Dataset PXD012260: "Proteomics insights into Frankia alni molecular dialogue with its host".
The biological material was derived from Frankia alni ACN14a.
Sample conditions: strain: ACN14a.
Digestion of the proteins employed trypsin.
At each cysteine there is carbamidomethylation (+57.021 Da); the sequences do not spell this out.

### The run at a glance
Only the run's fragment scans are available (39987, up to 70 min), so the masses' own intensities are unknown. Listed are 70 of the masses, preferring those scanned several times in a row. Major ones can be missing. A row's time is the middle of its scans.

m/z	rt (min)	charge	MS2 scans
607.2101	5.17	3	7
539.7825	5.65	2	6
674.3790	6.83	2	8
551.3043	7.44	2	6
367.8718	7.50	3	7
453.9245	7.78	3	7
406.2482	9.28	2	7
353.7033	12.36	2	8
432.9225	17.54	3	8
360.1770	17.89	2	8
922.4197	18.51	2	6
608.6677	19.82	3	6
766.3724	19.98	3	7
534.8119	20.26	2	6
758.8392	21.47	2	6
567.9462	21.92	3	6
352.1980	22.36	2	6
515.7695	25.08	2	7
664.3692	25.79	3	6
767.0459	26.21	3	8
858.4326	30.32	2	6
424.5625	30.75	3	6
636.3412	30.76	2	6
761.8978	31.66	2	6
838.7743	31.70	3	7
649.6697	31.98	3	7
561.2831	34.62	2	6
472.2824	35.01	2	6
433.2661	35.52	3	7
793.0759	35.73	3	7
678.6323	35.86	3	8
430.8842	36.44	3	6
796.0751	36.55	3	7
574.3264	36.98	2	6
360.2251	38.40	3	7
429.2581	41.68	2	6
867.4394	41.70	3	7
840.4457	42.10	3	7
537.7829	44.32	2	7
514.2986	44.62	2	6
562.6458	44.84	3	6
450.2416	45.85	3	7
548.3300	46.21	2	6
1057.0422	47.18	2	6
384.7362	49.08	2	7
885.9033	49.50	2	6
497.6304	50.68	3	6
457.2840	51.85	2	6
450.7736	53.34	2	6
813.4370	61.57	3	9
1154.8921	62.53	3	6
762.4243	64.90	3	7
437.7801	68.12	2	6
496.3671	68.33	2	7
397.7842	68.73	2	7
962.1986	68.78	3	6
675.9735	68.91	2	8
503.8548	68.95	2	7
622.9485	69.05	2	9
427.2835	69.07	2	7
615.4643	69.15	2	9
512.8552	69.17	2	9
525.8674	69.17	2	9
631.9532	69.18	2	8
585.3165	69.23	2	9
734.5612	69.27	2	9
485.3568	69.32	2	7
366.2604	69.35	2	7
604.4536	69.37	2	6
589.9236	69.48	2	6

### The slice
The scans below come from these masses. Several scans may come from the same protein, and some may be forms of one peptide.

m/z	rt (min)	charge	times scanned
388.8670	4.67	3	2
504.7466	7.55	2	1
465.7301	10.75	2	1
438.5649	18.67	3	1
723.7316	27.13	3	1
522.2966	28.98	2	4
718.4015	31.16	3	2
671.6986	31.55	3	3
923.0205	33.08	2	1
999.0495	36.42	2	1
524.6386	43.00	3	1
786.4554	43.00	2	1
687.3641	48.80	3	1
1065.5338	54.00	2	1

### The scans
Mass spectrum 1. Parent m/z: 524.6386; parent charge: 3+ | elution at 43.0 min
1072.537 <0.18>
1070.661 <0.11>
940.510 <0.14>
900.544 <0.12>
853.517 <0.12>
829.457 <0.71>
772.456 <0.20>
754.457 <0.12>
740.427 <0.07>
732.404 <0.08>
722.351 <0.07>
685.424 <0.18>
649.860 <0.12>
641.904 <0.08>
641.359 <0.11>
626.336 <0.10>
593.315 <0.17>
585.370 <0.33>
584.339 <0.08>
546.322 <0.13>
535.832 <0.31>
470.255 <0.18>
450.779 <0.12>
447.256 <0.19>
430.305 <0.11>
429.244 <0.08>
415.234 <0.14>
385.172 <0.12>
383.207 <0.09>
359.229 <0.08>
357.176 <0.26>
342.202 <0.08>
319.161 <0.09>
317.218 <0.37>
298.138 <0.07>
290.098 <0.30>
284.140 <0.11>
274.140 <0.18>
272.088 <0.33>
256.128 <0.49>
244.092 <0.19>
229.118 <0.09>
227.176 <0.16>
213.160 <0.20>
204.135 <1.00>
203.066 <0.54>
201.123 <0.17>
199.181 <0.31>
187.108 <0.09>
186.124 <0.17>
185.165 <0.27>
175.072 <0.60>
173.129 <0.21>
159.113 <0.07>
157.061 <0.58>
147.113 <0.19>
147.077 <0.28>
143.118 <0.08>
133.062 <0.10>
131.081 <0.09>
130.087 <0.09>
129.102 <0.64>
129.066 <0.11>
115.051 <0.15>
Fragment ions:
ion	m/z
y1-H2O	129.102
y1-NH3	130.087
y1	147.113
y3^2+	159.113
int(SL-CO)	173.129
a2	175.072
int(LV-CO)	185.165
y2-H2O	186.124
y2-NH3	187.108
int(II-CO)	199.181
int(SL)	201.123
b2	203.066
y2	204.135
int(LV)	213.160
int(II)	227.176
int(EN)	244.092
b3-H2O	272.088
b3	290.098
y3	317.218
b4-H2O	385.172
y4	430.305
y8^2+	450.779
y10^2+	535.832
y11^2+	585.370
y12^2+	641.904
y13^2+	685.424
y7	772.456
y8	900.544
y10	1070.661
Match: SDSLVGLKENVIIGK (firm)
Protein: DNA-directed RNA polymerase subunit beta' (rpoC, Q0RRS9)

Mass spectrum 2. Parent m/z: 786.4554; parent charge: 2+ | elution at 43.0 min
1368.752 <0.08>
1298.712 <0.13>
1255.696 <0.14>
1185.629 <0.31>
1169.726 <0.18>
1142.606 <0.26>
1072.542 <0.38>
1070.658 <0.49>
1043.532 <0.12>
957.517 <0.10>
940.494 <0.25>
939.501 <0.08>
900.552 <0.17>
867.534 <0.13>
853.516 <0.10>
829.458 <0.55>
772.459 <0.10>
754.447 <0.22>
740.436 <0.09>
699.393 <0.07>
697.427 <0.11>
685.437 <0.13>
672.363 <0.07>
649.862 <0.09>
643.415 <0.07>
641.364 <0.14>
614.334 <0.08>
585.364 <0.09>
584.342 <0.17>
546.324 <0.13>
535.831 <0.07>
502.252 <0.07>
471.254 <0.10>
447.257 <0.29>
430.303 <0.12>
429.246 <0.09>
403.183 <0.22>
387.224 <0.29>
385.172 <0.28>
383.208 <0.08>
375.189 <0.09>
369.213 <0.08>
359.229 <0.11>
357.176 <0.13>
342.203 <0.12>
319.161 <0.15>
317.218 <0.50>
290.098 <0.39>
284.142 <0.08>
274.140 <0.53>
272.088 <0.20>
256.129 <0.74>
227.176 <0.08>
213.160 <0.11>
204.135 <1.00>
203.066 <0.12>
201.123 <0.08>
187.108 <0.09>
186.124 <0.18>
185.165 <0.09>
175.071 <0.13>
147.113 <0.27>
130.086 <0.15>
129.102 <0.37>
The same neutral mass as scan 1, in a different charge state and at about the same time. Shared peaks include scan 1's y2, y3, y4, y7, y8, y10, y10^2+ and y11^2+.
Fragment ions:
ion	m/z
y1-H2O	129.102
y1-NH3	130.086
y1	147.113
a2	175.071
int(LV-CO)	185.165
y2-H2O	186.124
y2-NH3	187.108
int(SL)	201.123
b2	203.066
y2	204.135
int(LV)	213.160
int(II)	227.176
b3-H2O	272.088
b3	290.098
y3	317.218
a4	375.189
b4-H2O	385.172
b4	403.183
y4	430.303
int(KENV)	471.254
b5	502.252
y10^2+	535.831
y11^2+	585.364
y6	643.415
b7	672.363
y7-H2O	754.447
y7	772.459
y8	900.552
b10	1043.532
y10	1070.658
b11	1142.606
y11	1169.726
b12	1255.696
Match: SDSLVGLKENVIIGK (firm)
Protein: DNA-directed RNA polymerase subunit beta' (rpoC, Q0RRS9)
Probable second peptide in the scan: SSVLLDQPWVKDGK [z=2] - b3 274.140, y3 319.161, b4 387.224, y4 447.257, y5 546.324, y7 829.458, y8 957.517, y9 1072.542, y10 1185.629, y11 1298.712

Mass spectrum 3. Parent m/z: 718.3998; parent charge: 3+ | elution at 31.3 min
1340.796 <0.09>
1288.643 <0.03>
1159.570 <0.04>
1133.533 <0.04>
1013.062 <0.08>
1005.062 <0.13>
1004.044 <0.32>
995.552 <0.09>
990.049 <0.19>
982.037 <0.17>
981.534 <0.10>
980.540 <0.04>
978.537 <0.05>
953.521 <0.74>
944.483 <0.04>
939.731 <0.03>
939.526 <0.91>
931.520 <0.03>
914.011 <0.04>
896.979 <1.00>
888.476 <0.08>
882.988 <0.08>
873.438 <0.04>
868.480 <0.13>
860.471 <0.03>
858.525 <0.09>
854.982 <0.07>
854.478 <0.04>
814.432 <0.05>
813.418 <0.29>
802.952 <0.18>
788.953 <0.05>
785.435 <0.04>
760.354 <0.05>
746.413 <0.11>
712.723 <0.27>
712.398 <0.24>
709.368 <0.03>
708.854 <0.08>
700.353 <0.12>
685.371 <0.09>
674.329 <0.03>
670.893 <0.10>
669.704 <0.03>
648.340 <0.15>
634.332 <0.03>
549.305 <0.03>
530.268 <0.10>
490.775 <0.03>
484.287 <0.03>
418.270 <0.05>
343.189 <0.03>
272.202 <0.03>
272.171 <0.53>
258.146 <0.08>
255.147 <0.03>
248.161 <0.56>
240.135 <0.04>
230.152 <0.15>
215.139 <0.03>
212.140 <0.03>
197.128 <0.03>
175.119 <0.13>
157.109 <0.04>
Fragment ions:
ion	m/z
int(PV)	197.128
int(IT)	215.139
y2-H2O	230.152
y2	248.161
b7^2+	343.189
y4	418.270
b4	484.287
y5	549.305
b13^2+	648.340
y13^2+	670.893
b7	685.371
p-H2O^3+	712.398
p-NH3^3+	712.723
b15^2+	746.413
a8	785.435
b16^2+	802.952
b8	813.418
y8	858.525
b17^2+	868.480
b18-NH3^2+	888.476
b18^2+	896.979
b19^2+	953.521
b10	981.534
y20-H2O^2+	990.049
b20-NH3^2+	995.552
b20^2+	1004.044
y13	1340.796
Match: RVVESGGQPASARPVLMGITK (firm)
Protein: DNA-directed RNA polymerase subunit beta' (rpoC, Q0RRS9)

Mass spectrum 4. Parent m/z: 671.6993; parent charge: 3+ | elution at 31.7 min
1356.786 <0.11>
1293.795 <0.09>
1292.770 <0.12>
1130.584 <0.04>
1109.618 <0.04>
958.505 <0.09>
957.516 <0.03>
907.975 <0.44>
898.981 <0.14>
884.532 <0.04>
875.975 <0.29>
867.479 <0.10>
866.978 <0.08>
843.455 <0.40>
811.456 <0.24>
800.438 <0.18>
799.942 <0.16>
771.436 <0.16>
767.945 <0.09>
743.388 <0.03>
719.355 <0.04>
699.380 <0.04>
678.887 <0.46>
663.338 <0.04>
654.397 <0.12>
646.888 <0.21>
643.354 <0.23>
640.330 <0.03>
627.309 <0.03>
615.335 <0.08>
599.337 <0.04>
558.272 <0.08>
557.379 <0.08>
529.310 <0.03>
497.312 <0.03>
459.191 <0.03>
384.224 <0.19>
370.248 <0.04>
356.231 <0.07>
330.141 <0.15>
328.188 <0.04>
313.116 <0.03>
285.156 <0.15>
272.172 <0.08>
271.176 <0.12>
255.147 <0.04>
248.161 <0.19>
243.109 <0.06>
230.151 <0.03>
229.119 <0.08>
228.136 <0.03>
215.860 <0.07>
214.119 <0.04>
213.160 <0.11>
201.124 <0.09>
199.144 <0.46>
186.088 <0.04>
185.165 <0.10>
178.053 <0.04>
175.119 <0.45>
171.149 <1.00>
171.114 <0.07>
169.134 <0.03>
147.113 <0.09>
Fragment ions:
ion	m/z
y1	147.113
int(GI)	171.114
a2	171.149
int(VL-CO)	185.165
int(GQ)	186.088
b2	199.144
y4-NH3^2+	201.124
int(VL)	213.160
int(VE)	229.119
y2-H2O	230.151
int(GGQ)	243.109
y2	248.161
b3	328.188
int(SGGQ)	330.141
y13-CH4SO^2+	646.888
y13^2+	678.887
y16-CH4SO^2+	767.945
y15^2+	771.436
y16^2+	799.942
y16^2+ 13C	800.438
y17-CH4SO^2+	811.456
y17^2+	843.455
y18-CH4SO^2+	875.975
y18-H2O^2+	898.981
y18^2+	907.975
y19^2+	957.516
y13-CH4SO	1292.770
y13	1356.786
Match: VVESGGQPASARPVLM(ox)GITK (good)
Protein: DNA-directed RNA polymerase subunit beta' (rpoC, Q0RRS9)

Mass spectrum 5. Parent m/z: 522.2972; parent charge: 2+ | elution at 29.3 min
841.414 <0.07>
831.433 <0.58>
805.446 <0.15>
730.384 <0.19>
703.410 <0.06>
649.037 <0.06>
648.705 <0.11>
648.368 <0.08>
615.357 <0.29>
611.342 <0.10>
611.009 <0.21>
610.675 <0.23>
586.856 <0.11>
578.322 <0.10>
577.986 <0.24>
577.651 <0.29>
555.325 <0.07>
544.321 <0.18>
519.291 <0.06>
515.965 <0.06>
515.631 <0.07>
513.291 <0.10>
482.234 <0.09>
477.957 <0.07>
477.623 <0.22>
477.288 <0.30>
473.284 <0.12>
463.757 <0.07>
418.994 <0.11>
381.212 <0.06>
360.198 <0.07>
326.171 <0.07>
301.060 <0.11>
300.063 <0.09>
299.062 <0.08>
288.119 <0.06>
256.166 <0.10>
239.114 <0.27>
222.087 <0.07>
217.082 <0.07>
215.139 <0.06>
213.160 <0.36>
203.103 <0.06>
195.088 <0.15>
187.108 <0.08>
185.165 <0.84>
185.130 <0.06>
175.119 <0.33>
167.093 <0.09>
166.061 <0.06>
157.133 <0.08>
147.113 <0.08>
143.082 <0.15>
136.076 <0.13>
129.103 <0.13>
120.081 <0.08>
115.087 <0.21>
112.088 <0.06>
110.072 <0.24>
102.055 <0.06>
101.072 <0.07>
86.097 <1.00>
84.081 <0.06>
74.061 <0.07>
Fragment ions:
ion	m/z
imm(T)	74.061
imm(L/I)	86.097
imm(R-NH3)	112.088
int(AA-CO)	115.087
int(AA)	143.082
int(AI-CO)	157.133
y1	175.119
int(AI)	185.130
a2	185.165
b2	213.160
int(LT)	215.139
int(TD)	217.082
int(AAI)	256.166
int(TDA)	288.119
y3	360.198
y9-H2O^2+	463.757
y4	473.284
p-H2O^2+	513.291
y5	544.321
y6	615.357
y7	730.384
y8	831.433
Match: VLTDAAINAR (firm)
Protein: DNA-directed RNA polymerase subunit beta' (rpoC, Q0RRS9)

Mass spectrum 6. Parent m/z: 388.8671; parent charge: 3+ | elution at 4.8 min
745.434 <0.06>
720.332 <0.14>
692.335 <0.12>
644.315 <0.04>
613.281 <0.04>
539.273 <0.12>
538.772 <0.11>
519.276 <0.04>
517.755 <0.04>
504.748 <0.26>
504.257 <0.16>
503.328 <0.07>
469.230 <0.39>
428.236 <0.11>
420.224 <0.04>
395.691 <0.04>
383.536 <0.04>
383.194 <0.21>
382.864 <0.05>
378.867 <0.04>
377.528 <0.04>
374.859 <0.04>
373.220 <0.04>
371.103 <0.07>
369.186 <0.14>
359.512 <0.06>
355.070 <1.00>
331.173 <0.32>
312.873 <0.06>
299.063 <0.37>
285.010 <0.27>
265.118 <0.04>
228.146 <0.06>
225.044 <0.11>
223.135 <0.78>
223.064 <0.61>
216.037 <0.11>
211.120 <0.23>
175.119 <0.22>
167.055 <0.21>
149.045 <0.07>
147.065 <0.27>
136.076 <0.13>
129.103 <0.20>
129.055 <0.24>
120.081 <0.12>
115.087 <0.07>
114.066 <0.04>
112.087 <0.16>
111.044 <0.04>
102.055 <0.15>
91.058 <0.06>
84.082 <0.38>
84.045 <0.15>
Fragment ions:
ion	m/z
imm(E-H2O)	84.045
imm(E)	102.055
imm(R-NH3)	112.087
imm(F)	120.081
y1	175.119
b2-NH3	211.120
y3^2+	223.135
b2	228.146
y5^2+	331.173
p-H2O^3+	382.864
p-NH3^3+	383.194
y6^2+	395.691
y3-NH3	428.236
y7^2+	469.230
b4	504.257
y5-NH3	644.315
a6	692.335
b6	720.332
Match: ARFESENRR (firm)
Protein: DNA-directed RNA polymerase subunit beta' (rpoC, Q0RRS9)

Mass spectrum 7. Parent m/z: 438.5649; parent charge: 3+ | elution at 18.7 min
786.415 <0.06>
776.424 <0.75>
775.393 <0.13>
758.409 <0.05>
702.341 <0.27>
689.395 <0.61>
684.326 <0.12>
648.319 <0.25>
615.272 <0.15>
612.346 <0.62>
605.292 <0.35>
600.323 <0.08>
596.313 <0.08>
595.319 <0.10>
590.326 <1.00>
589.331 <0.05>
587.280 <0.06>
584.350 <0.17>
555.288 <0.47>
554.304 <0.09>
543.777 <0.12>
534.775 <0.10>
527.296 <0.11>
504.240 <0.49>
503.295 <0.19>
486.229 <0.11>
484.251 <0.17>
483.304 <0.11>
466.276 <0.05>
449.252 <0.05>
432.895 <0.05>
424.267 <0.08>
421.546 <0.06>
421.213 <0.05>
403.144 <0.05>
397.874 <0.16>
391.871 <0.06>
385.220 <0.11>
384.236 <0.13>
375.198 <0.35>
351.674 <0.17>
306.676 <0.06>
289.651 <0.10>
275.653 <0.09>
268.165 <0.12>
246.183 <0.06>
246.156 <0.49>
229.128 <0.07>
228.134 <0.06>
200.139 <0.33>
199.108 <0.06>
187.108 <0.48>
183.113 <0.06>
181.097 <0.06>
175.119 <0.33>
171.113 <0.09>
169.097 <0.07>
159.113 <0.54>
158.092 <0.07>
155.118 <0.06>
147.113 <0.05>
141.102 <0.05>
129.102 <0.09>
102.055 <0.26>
Fragment ions:
ion	m/z
imm(E)	102.055
y1-NH3	158.092
y1	175.119
a2	200.139
b2	228.134
y2-NH3	229.128
y2	246.156
b5^2+	306.676
y6^2+	351.674
y3	375.198
b3	384.236
int(RVE)	385.220
p-NH3^3+	432.895
b4-NH3	466.276
b4	483.304
y4-H2O	486.229
y4	504.240
b9^2+	534.775
y9^2+	543.777
a5	584.350
y5-H2O	587.280
b5-NH3	595.319
y10^2+	600.323
y5	605.292
b5	612.346
y6-H2O	684.326
y6	702.341
Match: NIRVEPTEEAR (firm)
Protein: DNA-directed RNA polymerase subunit beta' (rpoC, Q0RRS9)

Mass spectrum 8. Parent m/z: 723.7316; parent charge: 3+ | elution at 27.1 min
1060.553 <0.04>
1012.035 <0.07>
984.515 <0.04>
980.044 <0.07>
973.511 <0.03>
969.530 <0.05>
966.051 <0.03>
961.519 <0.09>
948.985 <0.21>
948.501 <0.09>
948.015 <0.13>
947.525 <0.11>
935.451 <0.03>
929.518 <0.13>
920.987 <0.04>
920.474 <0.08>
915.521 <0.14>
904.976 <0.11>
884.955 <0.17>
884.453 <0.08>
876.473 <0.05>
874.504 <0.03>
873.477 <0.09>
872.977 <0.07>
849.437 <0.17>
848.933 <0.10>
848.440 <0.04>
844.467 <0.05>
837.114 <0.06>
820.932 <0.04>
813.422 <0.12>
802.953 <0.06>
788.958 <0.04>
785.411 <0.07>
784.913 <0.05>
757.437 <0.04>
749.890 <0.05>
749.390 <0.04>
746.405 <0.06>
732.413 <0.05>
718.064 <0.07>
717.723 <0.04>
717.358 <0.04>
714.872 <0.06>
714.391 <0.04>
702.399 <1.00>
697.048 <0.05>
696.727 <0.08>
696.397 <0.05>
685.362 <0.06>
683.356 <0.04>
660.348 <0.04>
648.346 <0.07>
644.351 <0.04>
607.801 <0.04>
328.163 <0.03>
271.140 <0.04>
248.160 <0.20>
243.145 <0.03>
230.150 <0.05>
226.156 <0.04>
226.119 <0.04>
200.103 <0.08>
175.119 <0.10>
Compared with scan 3, this peptide measures about 16.00 Da heavier. Shared peaks include scan 3's b7, b8, b13^2+, b15^2+, b16^2+ and y2. Shifted by that mass, divided by the ion's charge: that scan's b17^2+ to 876.473, b18^2+ to 904.976, b19^2+ to 961.519, b20^2+ to 1012.035, y8 to 874.504.
Fragment ions:
ion	m/z
y2-H2O	230.150
y2	248.160
b13^2+	648.346
b7	685.362
p-CH4SO^3+	702.399
p-H2O^3+	717.723
p-NH3^3+	718.064
b15^2+	746.405
b16^2+	802.953
b8	813.422
y8	874.504
b17^2+	876.473
b18^2+	904.976
y19-H2O^2+	948.501
y19-NH3^2+	948.985
b19^2+	961.519
b20^2+	1012.035
Match: RVVESGGQPASARPVLM(ox)GITK (good)
Protein: DNA-directed RNA polymerase subunit beta' (rpoC, Q0RRS9)

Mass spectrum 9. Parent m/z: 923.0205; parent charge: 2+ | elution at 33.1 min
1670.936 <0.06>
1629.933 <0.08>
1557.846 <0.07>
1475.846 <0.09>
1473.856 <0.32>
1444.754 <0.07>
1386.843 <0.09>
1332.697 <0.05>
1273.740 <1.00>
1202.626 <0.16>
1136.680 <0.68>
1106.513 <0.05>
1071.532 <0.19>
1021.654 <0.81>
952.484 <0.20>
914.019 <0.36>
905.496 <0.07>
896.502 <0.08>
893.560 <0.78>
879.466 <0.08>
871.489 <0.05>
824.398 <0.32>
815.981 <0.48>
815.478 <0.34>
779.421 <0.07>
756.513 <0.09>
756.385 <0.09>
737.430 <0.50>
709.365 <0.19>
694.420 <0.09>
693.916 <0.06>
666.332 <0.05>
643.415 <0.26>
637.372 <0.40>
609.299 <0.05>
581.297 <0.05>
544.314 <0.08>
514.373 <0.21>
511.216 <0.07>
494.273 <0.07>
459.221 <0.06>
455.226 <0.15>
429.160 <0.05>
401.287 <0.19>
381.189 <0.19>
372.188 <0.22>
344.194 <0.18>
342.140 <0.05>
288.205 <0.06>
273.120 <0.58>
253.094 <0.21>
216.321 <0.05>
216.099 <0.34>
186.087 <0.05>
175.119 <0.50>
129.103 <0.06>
Fragment ions:
ion	m/z
y1	175.119
int(QG)	186.087
b2	216.099
int(HD)	253.094
b3	273.120
y2	288.205
a4	344.194
b4	372.188
int(HDK)	381.189
y3	401.287
b5	459.221
int(IHDK)	494.273
y4	514.373
y10^2+	637.372
y5	643.415
b12^2+	666.332
y11^2+	693.916
y11^2+ 13C	694.420
b7	709.365
y12^2+	737.430
b14^2+	779.421
y14^2+	815.478
y14^2+ 13C	815.981
b8	824.398
y7	893.560
p-H2O^2+	914.019
b9	952.484
y8	1021.654
b10-H2O	1071.532
y9	1136.680
b11	1202.626
y10	1273.740
y11	1386.843
b13	1444.754
y12	1473.856
b14	1557.846
y14	1629.933
b15	1670.936
Match: SQGVSIHDKHIEIIIR (firm)
Protein: DNA-directed RNA polymerase subunit beta' (rpoC, Q0RRS9)

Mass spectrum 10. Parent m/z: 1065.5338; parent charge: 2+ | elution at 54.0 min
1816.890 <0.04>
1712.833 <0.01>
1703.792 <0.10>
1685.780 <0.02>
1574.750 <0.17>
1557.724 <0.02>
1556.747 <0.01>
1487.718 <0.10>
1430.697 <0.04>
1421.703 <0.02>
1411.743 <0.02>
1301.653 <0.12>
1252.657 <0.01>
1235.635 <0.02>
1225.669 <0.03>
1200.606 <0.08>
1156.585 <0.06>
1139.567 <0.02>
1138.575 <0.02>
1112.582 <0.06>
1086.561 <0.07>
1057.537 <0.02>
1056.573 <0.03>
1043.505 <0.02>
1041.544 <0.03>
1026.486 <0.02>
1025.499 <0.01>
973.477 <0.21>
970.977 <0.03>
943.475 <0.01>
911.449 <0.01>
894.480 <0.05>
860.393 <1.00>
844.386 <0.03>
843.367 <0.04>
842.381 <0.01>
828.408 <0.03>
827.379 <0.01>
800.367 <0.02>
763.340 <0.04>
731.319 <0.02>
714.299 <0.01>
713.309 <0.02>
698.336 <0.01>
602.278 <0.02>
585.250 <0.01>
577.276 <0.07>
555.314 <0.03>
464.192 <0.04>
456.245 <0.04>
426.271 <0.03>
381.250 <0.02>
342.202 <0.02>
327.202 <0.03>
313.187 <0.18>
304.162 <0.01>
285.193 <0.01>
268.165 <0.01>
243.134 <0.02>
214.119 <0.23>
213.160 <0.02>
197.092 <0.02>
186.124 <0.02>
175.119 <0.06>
Fragment ions:
ion	m/z
y1	175.119
a2	186.124
b2-NH3	197.092
int(VL)	213.160
b2	214.119
int(LE)	243.134
int(LPG)	268.165
a3	285.193
y2	304.162
b3	313.187
int(NVL)	327.202
int(VLE)	342.202
int(LLPG)	381.250
b4	426.271
int(NVLE)	456.245
y3	464.192
b5	555.314
y4	577.276
y6	763.340
b8	828.408
y7-H2O	842.381
y7-NH3	843.367
y7	860.393
b9-H2O	911.449
y8	973.477
b10-H2O	1025.499
b10	1043.505
y9	1086.561
b11-H2O	1138.575
b11-NH3	1139.567
b11	1156.585
y10	1200.606
y11	1301.653
y12	1430.697
y13	1487.718
y14-H2O	1556.747
y14-NH3	1557.724
y14	1574.750
y15-H2O	1685.780
y15	1703.792
y16	1816.890
Match: VNVLESGETNLLPGELCER via the M+1 peak (firm)
Protein: DNA-directed RNA polymerase subunit beta' (rpoC, Q0RRS9)

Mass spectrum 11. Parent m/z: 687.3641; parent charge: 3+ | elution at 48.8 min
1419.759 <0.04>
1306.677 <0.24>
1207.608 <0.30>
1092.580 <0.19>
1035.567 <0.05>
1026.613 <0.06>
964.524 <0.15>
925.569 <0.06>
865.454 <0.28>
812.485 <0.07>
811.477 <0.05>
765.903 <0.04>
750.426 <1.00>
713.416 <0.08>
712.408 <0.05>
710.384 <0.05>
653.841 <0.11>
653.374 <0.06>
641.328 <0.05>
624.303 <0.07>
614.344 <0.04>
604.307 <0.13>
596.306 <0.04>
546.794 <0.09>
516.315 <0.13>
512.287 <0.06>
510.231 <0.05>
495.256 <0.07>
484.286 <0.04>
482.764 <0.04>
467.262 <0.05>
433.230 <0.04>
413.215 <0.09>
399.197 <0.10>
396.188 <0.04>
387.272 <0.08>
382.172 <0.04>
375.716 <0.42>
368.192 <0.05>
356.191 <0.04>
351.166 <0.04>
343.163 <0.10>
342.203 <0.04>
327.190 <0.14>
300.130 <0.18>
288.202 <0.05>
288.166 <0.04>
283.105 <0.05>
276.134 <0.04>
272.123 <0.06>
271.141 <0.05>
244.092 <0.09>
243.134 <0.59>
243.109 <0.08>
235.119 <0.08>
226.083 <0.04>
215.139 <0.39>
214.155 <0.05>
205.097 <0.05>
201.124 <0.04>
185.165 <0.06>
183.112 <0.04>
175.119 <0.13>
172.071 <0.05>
Fragment ions:
ion	m/z
int(GN)	172.071
y1	175.119
a2	215.139
int(PH)	235.119
int(NQ)	243.109
b2	243.134
int(DGA)	244.092
int(VGN)	271.141
int(VDG)	272.123
y2	288.202
int(GNQ)	300.130
y5^2+	327.190
b3	342.203
int(VDGA)	343.163
int(NQI)	356.191
y6^2+	375.716
y3	387.272
int(VGNQ)	399.197
int(GNQI)	413.215
y7^2+	433.230
y8^2+	482.764
b5-H2O	495.256
y4	516.315
y10^2+	546.794
y11^2+	604.307
b6-NH3	624.303
b6	641.328
y5	653.374
y12^2+	653.841
y13^2+	710.384
y6	750.426
y14-NH3^2+	765.903
y7	865.454
y8	964.524
y9	1035.567
y10	1092.580
y11	1207.608
y12	1306.677
y13	1419.759
Match: IEVGNQIVDGAVDPHEVLR (firm)
Protein: DNA-directed RNA polymerase subunit beta' (rpoC, Q0RRS9)

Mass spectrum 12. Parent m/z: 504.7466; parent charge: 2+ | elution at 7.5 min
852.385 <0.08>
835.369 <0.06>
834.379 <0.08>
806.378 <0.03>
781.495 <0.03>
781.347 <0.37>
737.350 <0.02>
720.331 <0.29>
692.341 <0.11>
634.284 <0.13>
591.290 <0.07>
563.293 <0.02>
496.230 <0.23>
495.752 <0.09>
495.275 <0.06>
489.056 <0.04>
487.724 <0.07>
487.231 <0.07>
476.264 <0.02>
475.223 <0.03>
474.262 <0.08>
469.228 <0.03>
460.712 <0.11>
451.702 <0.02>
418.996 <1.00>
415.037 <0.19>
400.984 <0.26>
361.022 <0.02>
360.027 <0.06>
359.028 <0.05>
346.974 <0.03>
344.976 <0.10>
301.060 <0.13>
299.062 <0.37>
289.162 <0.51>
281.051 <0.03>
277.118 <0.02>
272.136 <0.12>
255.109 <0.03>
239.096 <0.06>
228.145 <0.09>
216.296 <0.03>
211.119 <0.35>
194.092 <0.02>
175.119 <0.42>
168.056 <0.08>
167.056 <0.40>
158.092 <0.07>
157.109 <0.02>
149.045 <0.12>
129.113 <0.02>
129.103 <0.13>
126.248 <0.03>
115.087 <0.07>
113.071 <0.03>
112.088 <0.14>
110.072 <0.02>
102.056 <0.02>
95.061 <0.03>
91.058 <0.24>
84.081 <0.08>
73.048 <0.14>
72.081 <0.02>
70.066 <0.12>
Relative to scan 6, this peptide measures about 156.10 Da lighter. Shared peaks include scan 6's b2, b6 and y1.
Fragment ions:
ion	m/z
imm(E)	102.056
imm(R-NH3)	112.088
imm(R)	129.113
y1-H2O	157.109
y1-NH3	158.092
y1	175.119
b2-NH3	211.119
b2	228.145
y2-NH3	272.136
y2	289.162
y7-NH3^2+	460.712
y7^2+	469.228
b4-NH3	487.231
p-NH3^2+	496.230
a5	563.293
b5	591.290
y5	634.284
a6	692.341
b6	720.331
y6	781.347
a7	806.378
b7	834.379
Match: ARFESENR (firm)
Protein: DNA-directed RNA polymerase subunit beta' (rpoC, Q0RRS9)

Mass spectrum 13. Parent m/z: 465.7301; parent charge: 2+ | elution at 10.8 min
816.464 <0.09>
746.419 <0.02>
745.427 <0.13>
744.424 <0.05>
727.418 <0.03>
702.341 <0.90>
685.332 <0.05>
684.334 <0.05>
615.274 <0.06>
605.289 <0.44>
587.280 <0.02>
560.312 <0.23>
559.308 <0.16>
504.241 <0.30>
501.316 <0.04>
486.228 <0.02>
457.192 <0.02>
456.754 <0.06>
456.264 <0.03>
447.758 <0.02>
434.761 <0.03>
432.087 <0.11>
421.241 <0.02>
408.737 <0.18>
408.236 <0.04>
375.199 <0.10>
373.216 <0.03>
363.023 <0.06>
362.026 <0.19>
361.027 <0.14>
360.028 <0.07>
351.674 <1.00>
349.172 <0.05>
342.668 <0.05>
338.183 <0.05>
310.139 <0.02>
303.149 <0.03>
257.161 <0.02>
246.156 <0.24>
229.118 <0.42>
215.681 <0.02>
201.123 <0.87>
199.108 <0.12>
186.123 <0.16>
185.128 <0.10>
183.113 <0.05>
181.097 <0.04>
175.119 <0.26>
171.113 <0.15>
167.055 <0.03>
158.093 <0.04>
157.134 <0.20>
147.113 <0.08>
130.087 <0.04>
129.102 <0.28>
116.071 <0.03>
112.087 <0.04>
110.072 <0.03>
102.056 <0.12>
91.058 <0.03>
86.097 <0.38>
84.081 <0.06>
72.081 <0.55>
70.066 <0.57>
Relative to scan 7, this peptide measures about 383.23 Da lighter. Recurring here: that scan's y1, y2, y3, y4, y5, y6 and y6^2+. Shifted by that mass: scan 7's b5 to 229.118 (b2 here).
Fragment ions:
ion	m/z
imm(P)	70.066
imm(V)	72.081
imm(E)	102.056
imm(R-NH3)	112.087
y1-NH3	158.093
int(PT-CO)	171.113
y1	175.119
int(PT-H2O)	181.097
int(PT)	199.108
a2	201.123
b2	229.118
y2	246.156
y5^2+	303.149
y6-H2O^2+	342.668
y6^2+	351.674
y3	375.199
int(EPTE)	457.192
y4-H2O	486.228
y4	504.241
y5-H2O	587.280
y5	605.289
y6-H2O	684.334
y6	702.341
Match: VEPTEEAR (firm)
Protein: DNA-directed RNA polymerase subunit beta' (rpoC, Q0RRS9)

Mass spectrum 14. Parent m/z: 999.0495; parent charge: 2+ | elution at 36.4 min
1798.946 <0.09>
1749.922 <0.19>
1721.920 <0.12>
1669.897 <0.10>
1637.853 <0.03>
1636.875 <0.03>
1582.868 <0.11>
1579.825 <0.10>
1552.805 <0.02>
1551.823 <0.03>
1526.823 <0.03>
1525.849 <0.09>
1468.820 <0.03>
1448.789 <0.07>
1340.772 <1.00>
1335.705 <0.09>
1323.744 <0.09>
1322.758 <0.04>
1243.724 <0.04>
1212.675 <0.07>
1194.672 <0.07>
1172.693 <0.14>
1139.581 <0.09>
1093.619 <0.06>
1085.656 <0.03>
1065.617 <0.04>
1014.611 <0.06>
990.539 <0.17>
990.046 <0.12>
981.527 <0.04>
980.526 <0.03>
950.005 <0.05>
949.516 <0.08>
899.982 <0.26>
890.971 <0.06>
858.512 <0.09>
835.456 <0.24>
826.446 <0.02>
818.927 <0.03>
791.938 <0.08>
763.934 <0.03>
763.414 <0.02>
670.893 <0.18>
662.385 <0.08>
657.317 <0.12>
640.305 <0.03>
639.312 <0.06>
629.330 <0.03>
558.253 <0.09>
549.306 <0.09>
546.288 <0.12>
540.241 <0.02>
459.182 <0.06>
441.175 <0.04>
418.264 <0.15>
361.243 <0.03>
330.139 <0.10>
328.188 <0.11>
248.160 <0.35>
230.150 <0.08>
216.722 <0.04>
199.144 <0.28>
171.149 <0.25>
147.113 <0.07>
Relative to scan 4, the neutral mass is about 15.99 Da lighter. Shared peaks include scan 4's b2, b3, y1 and y2. Shifted by that mass, divided by the ion's charge: that scan's y13 to 1340.772, y13^2+ to 670.893, y16^2+ to 791.938, y17^2+ to 835.456, y18^2+ to 899.982.
Fragment ions:
ion	m/z
y1	147.113
a2	171.149
b2	199.144
y2-H2O	230.150
y2	248.160
b3	328.188
int(SGGQ)	330.139
y3	361.243
y4	418.264
y5	549.306
b7-H2O	639.312
b7-NH3	640.305
b7	657.317
y6	662.385
y13^2+	670.893
y15^2+	763.414
y16^2+	791.938
b17^2+	818.927
y17-H2O^2+	826.446
y17^2+	835.456
y8	858.512
y18-H2O^2+	890.971
y18^2+	899.982
y19^2+	949.516
p-H2O^2+	990.046
p-NH3^2+	990.539
y9	1014.611
y10	1085.656
b12	1139.581
y11	1172.693
y12	1243.724
y13-H2O	1322.758
y13-NH3	1323.744
b14	1335.705
y13	1340.772
b15	1448.789
y14	1468.820
y15	1525.849
a16	1551.823
b16	1579.825
y16	1582.868
b17	1636.875
y17	1669.897
b18	1749.922
y18	1798.946
Match: VVESGGQPASARPVLMGITK (firm)
Protein: DNA-directed RNA polymerase subunit beta' (rpoC, Q0RRS9)

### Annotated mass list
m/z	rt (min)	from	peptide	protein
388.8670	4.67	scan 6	ARFESENRR	rpoC
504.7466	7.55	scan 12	ARFESENR	rpoC
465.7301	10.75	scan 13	VEPTEEAR	rpoC
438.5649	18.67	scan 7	NIRVEPTEEAR	rpoC
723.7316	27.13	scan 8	RVVESGGQPASARPVLM(ox)GITK	rpoC
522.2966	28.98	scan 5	VLTDAAINAR	rpoC
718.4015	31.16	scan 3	RVVESGGQPASARPVLMGITK	rpoC
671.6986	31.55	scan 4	VVESGGQPASARPVLM(ox)GITK	rpoC
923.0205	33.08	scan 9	SQGVSIHDKHIEIIIR	rpoC
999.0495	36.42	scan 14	VVESGGQPASARPVLMGITK	rpoC
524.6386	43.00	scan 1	SDSLVGLKENVIIGK	rpoC
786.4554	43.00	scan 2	SDSLVGLKENVIIGK	rpoC
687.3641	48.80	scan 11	IEVGNQIVDGAVDPHEVLR	rpoC
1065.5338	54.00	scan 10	VNVLESGETNLLPGELCER via the M+1 peak	rpoC

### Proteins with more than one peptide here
- Scans 1, 2, 3, 4, 5, 6, 7, 8, 9, 10, 11, 12, 13 and 14: 11 peptides of DNA-directed RNA polymerase subunit beta' (rpoC, Q0RRS9). These scans cover residues 1080-1098, 1119-1134, 1140-1187, 1207-1231 and 1244-1254 of its 1296 residues.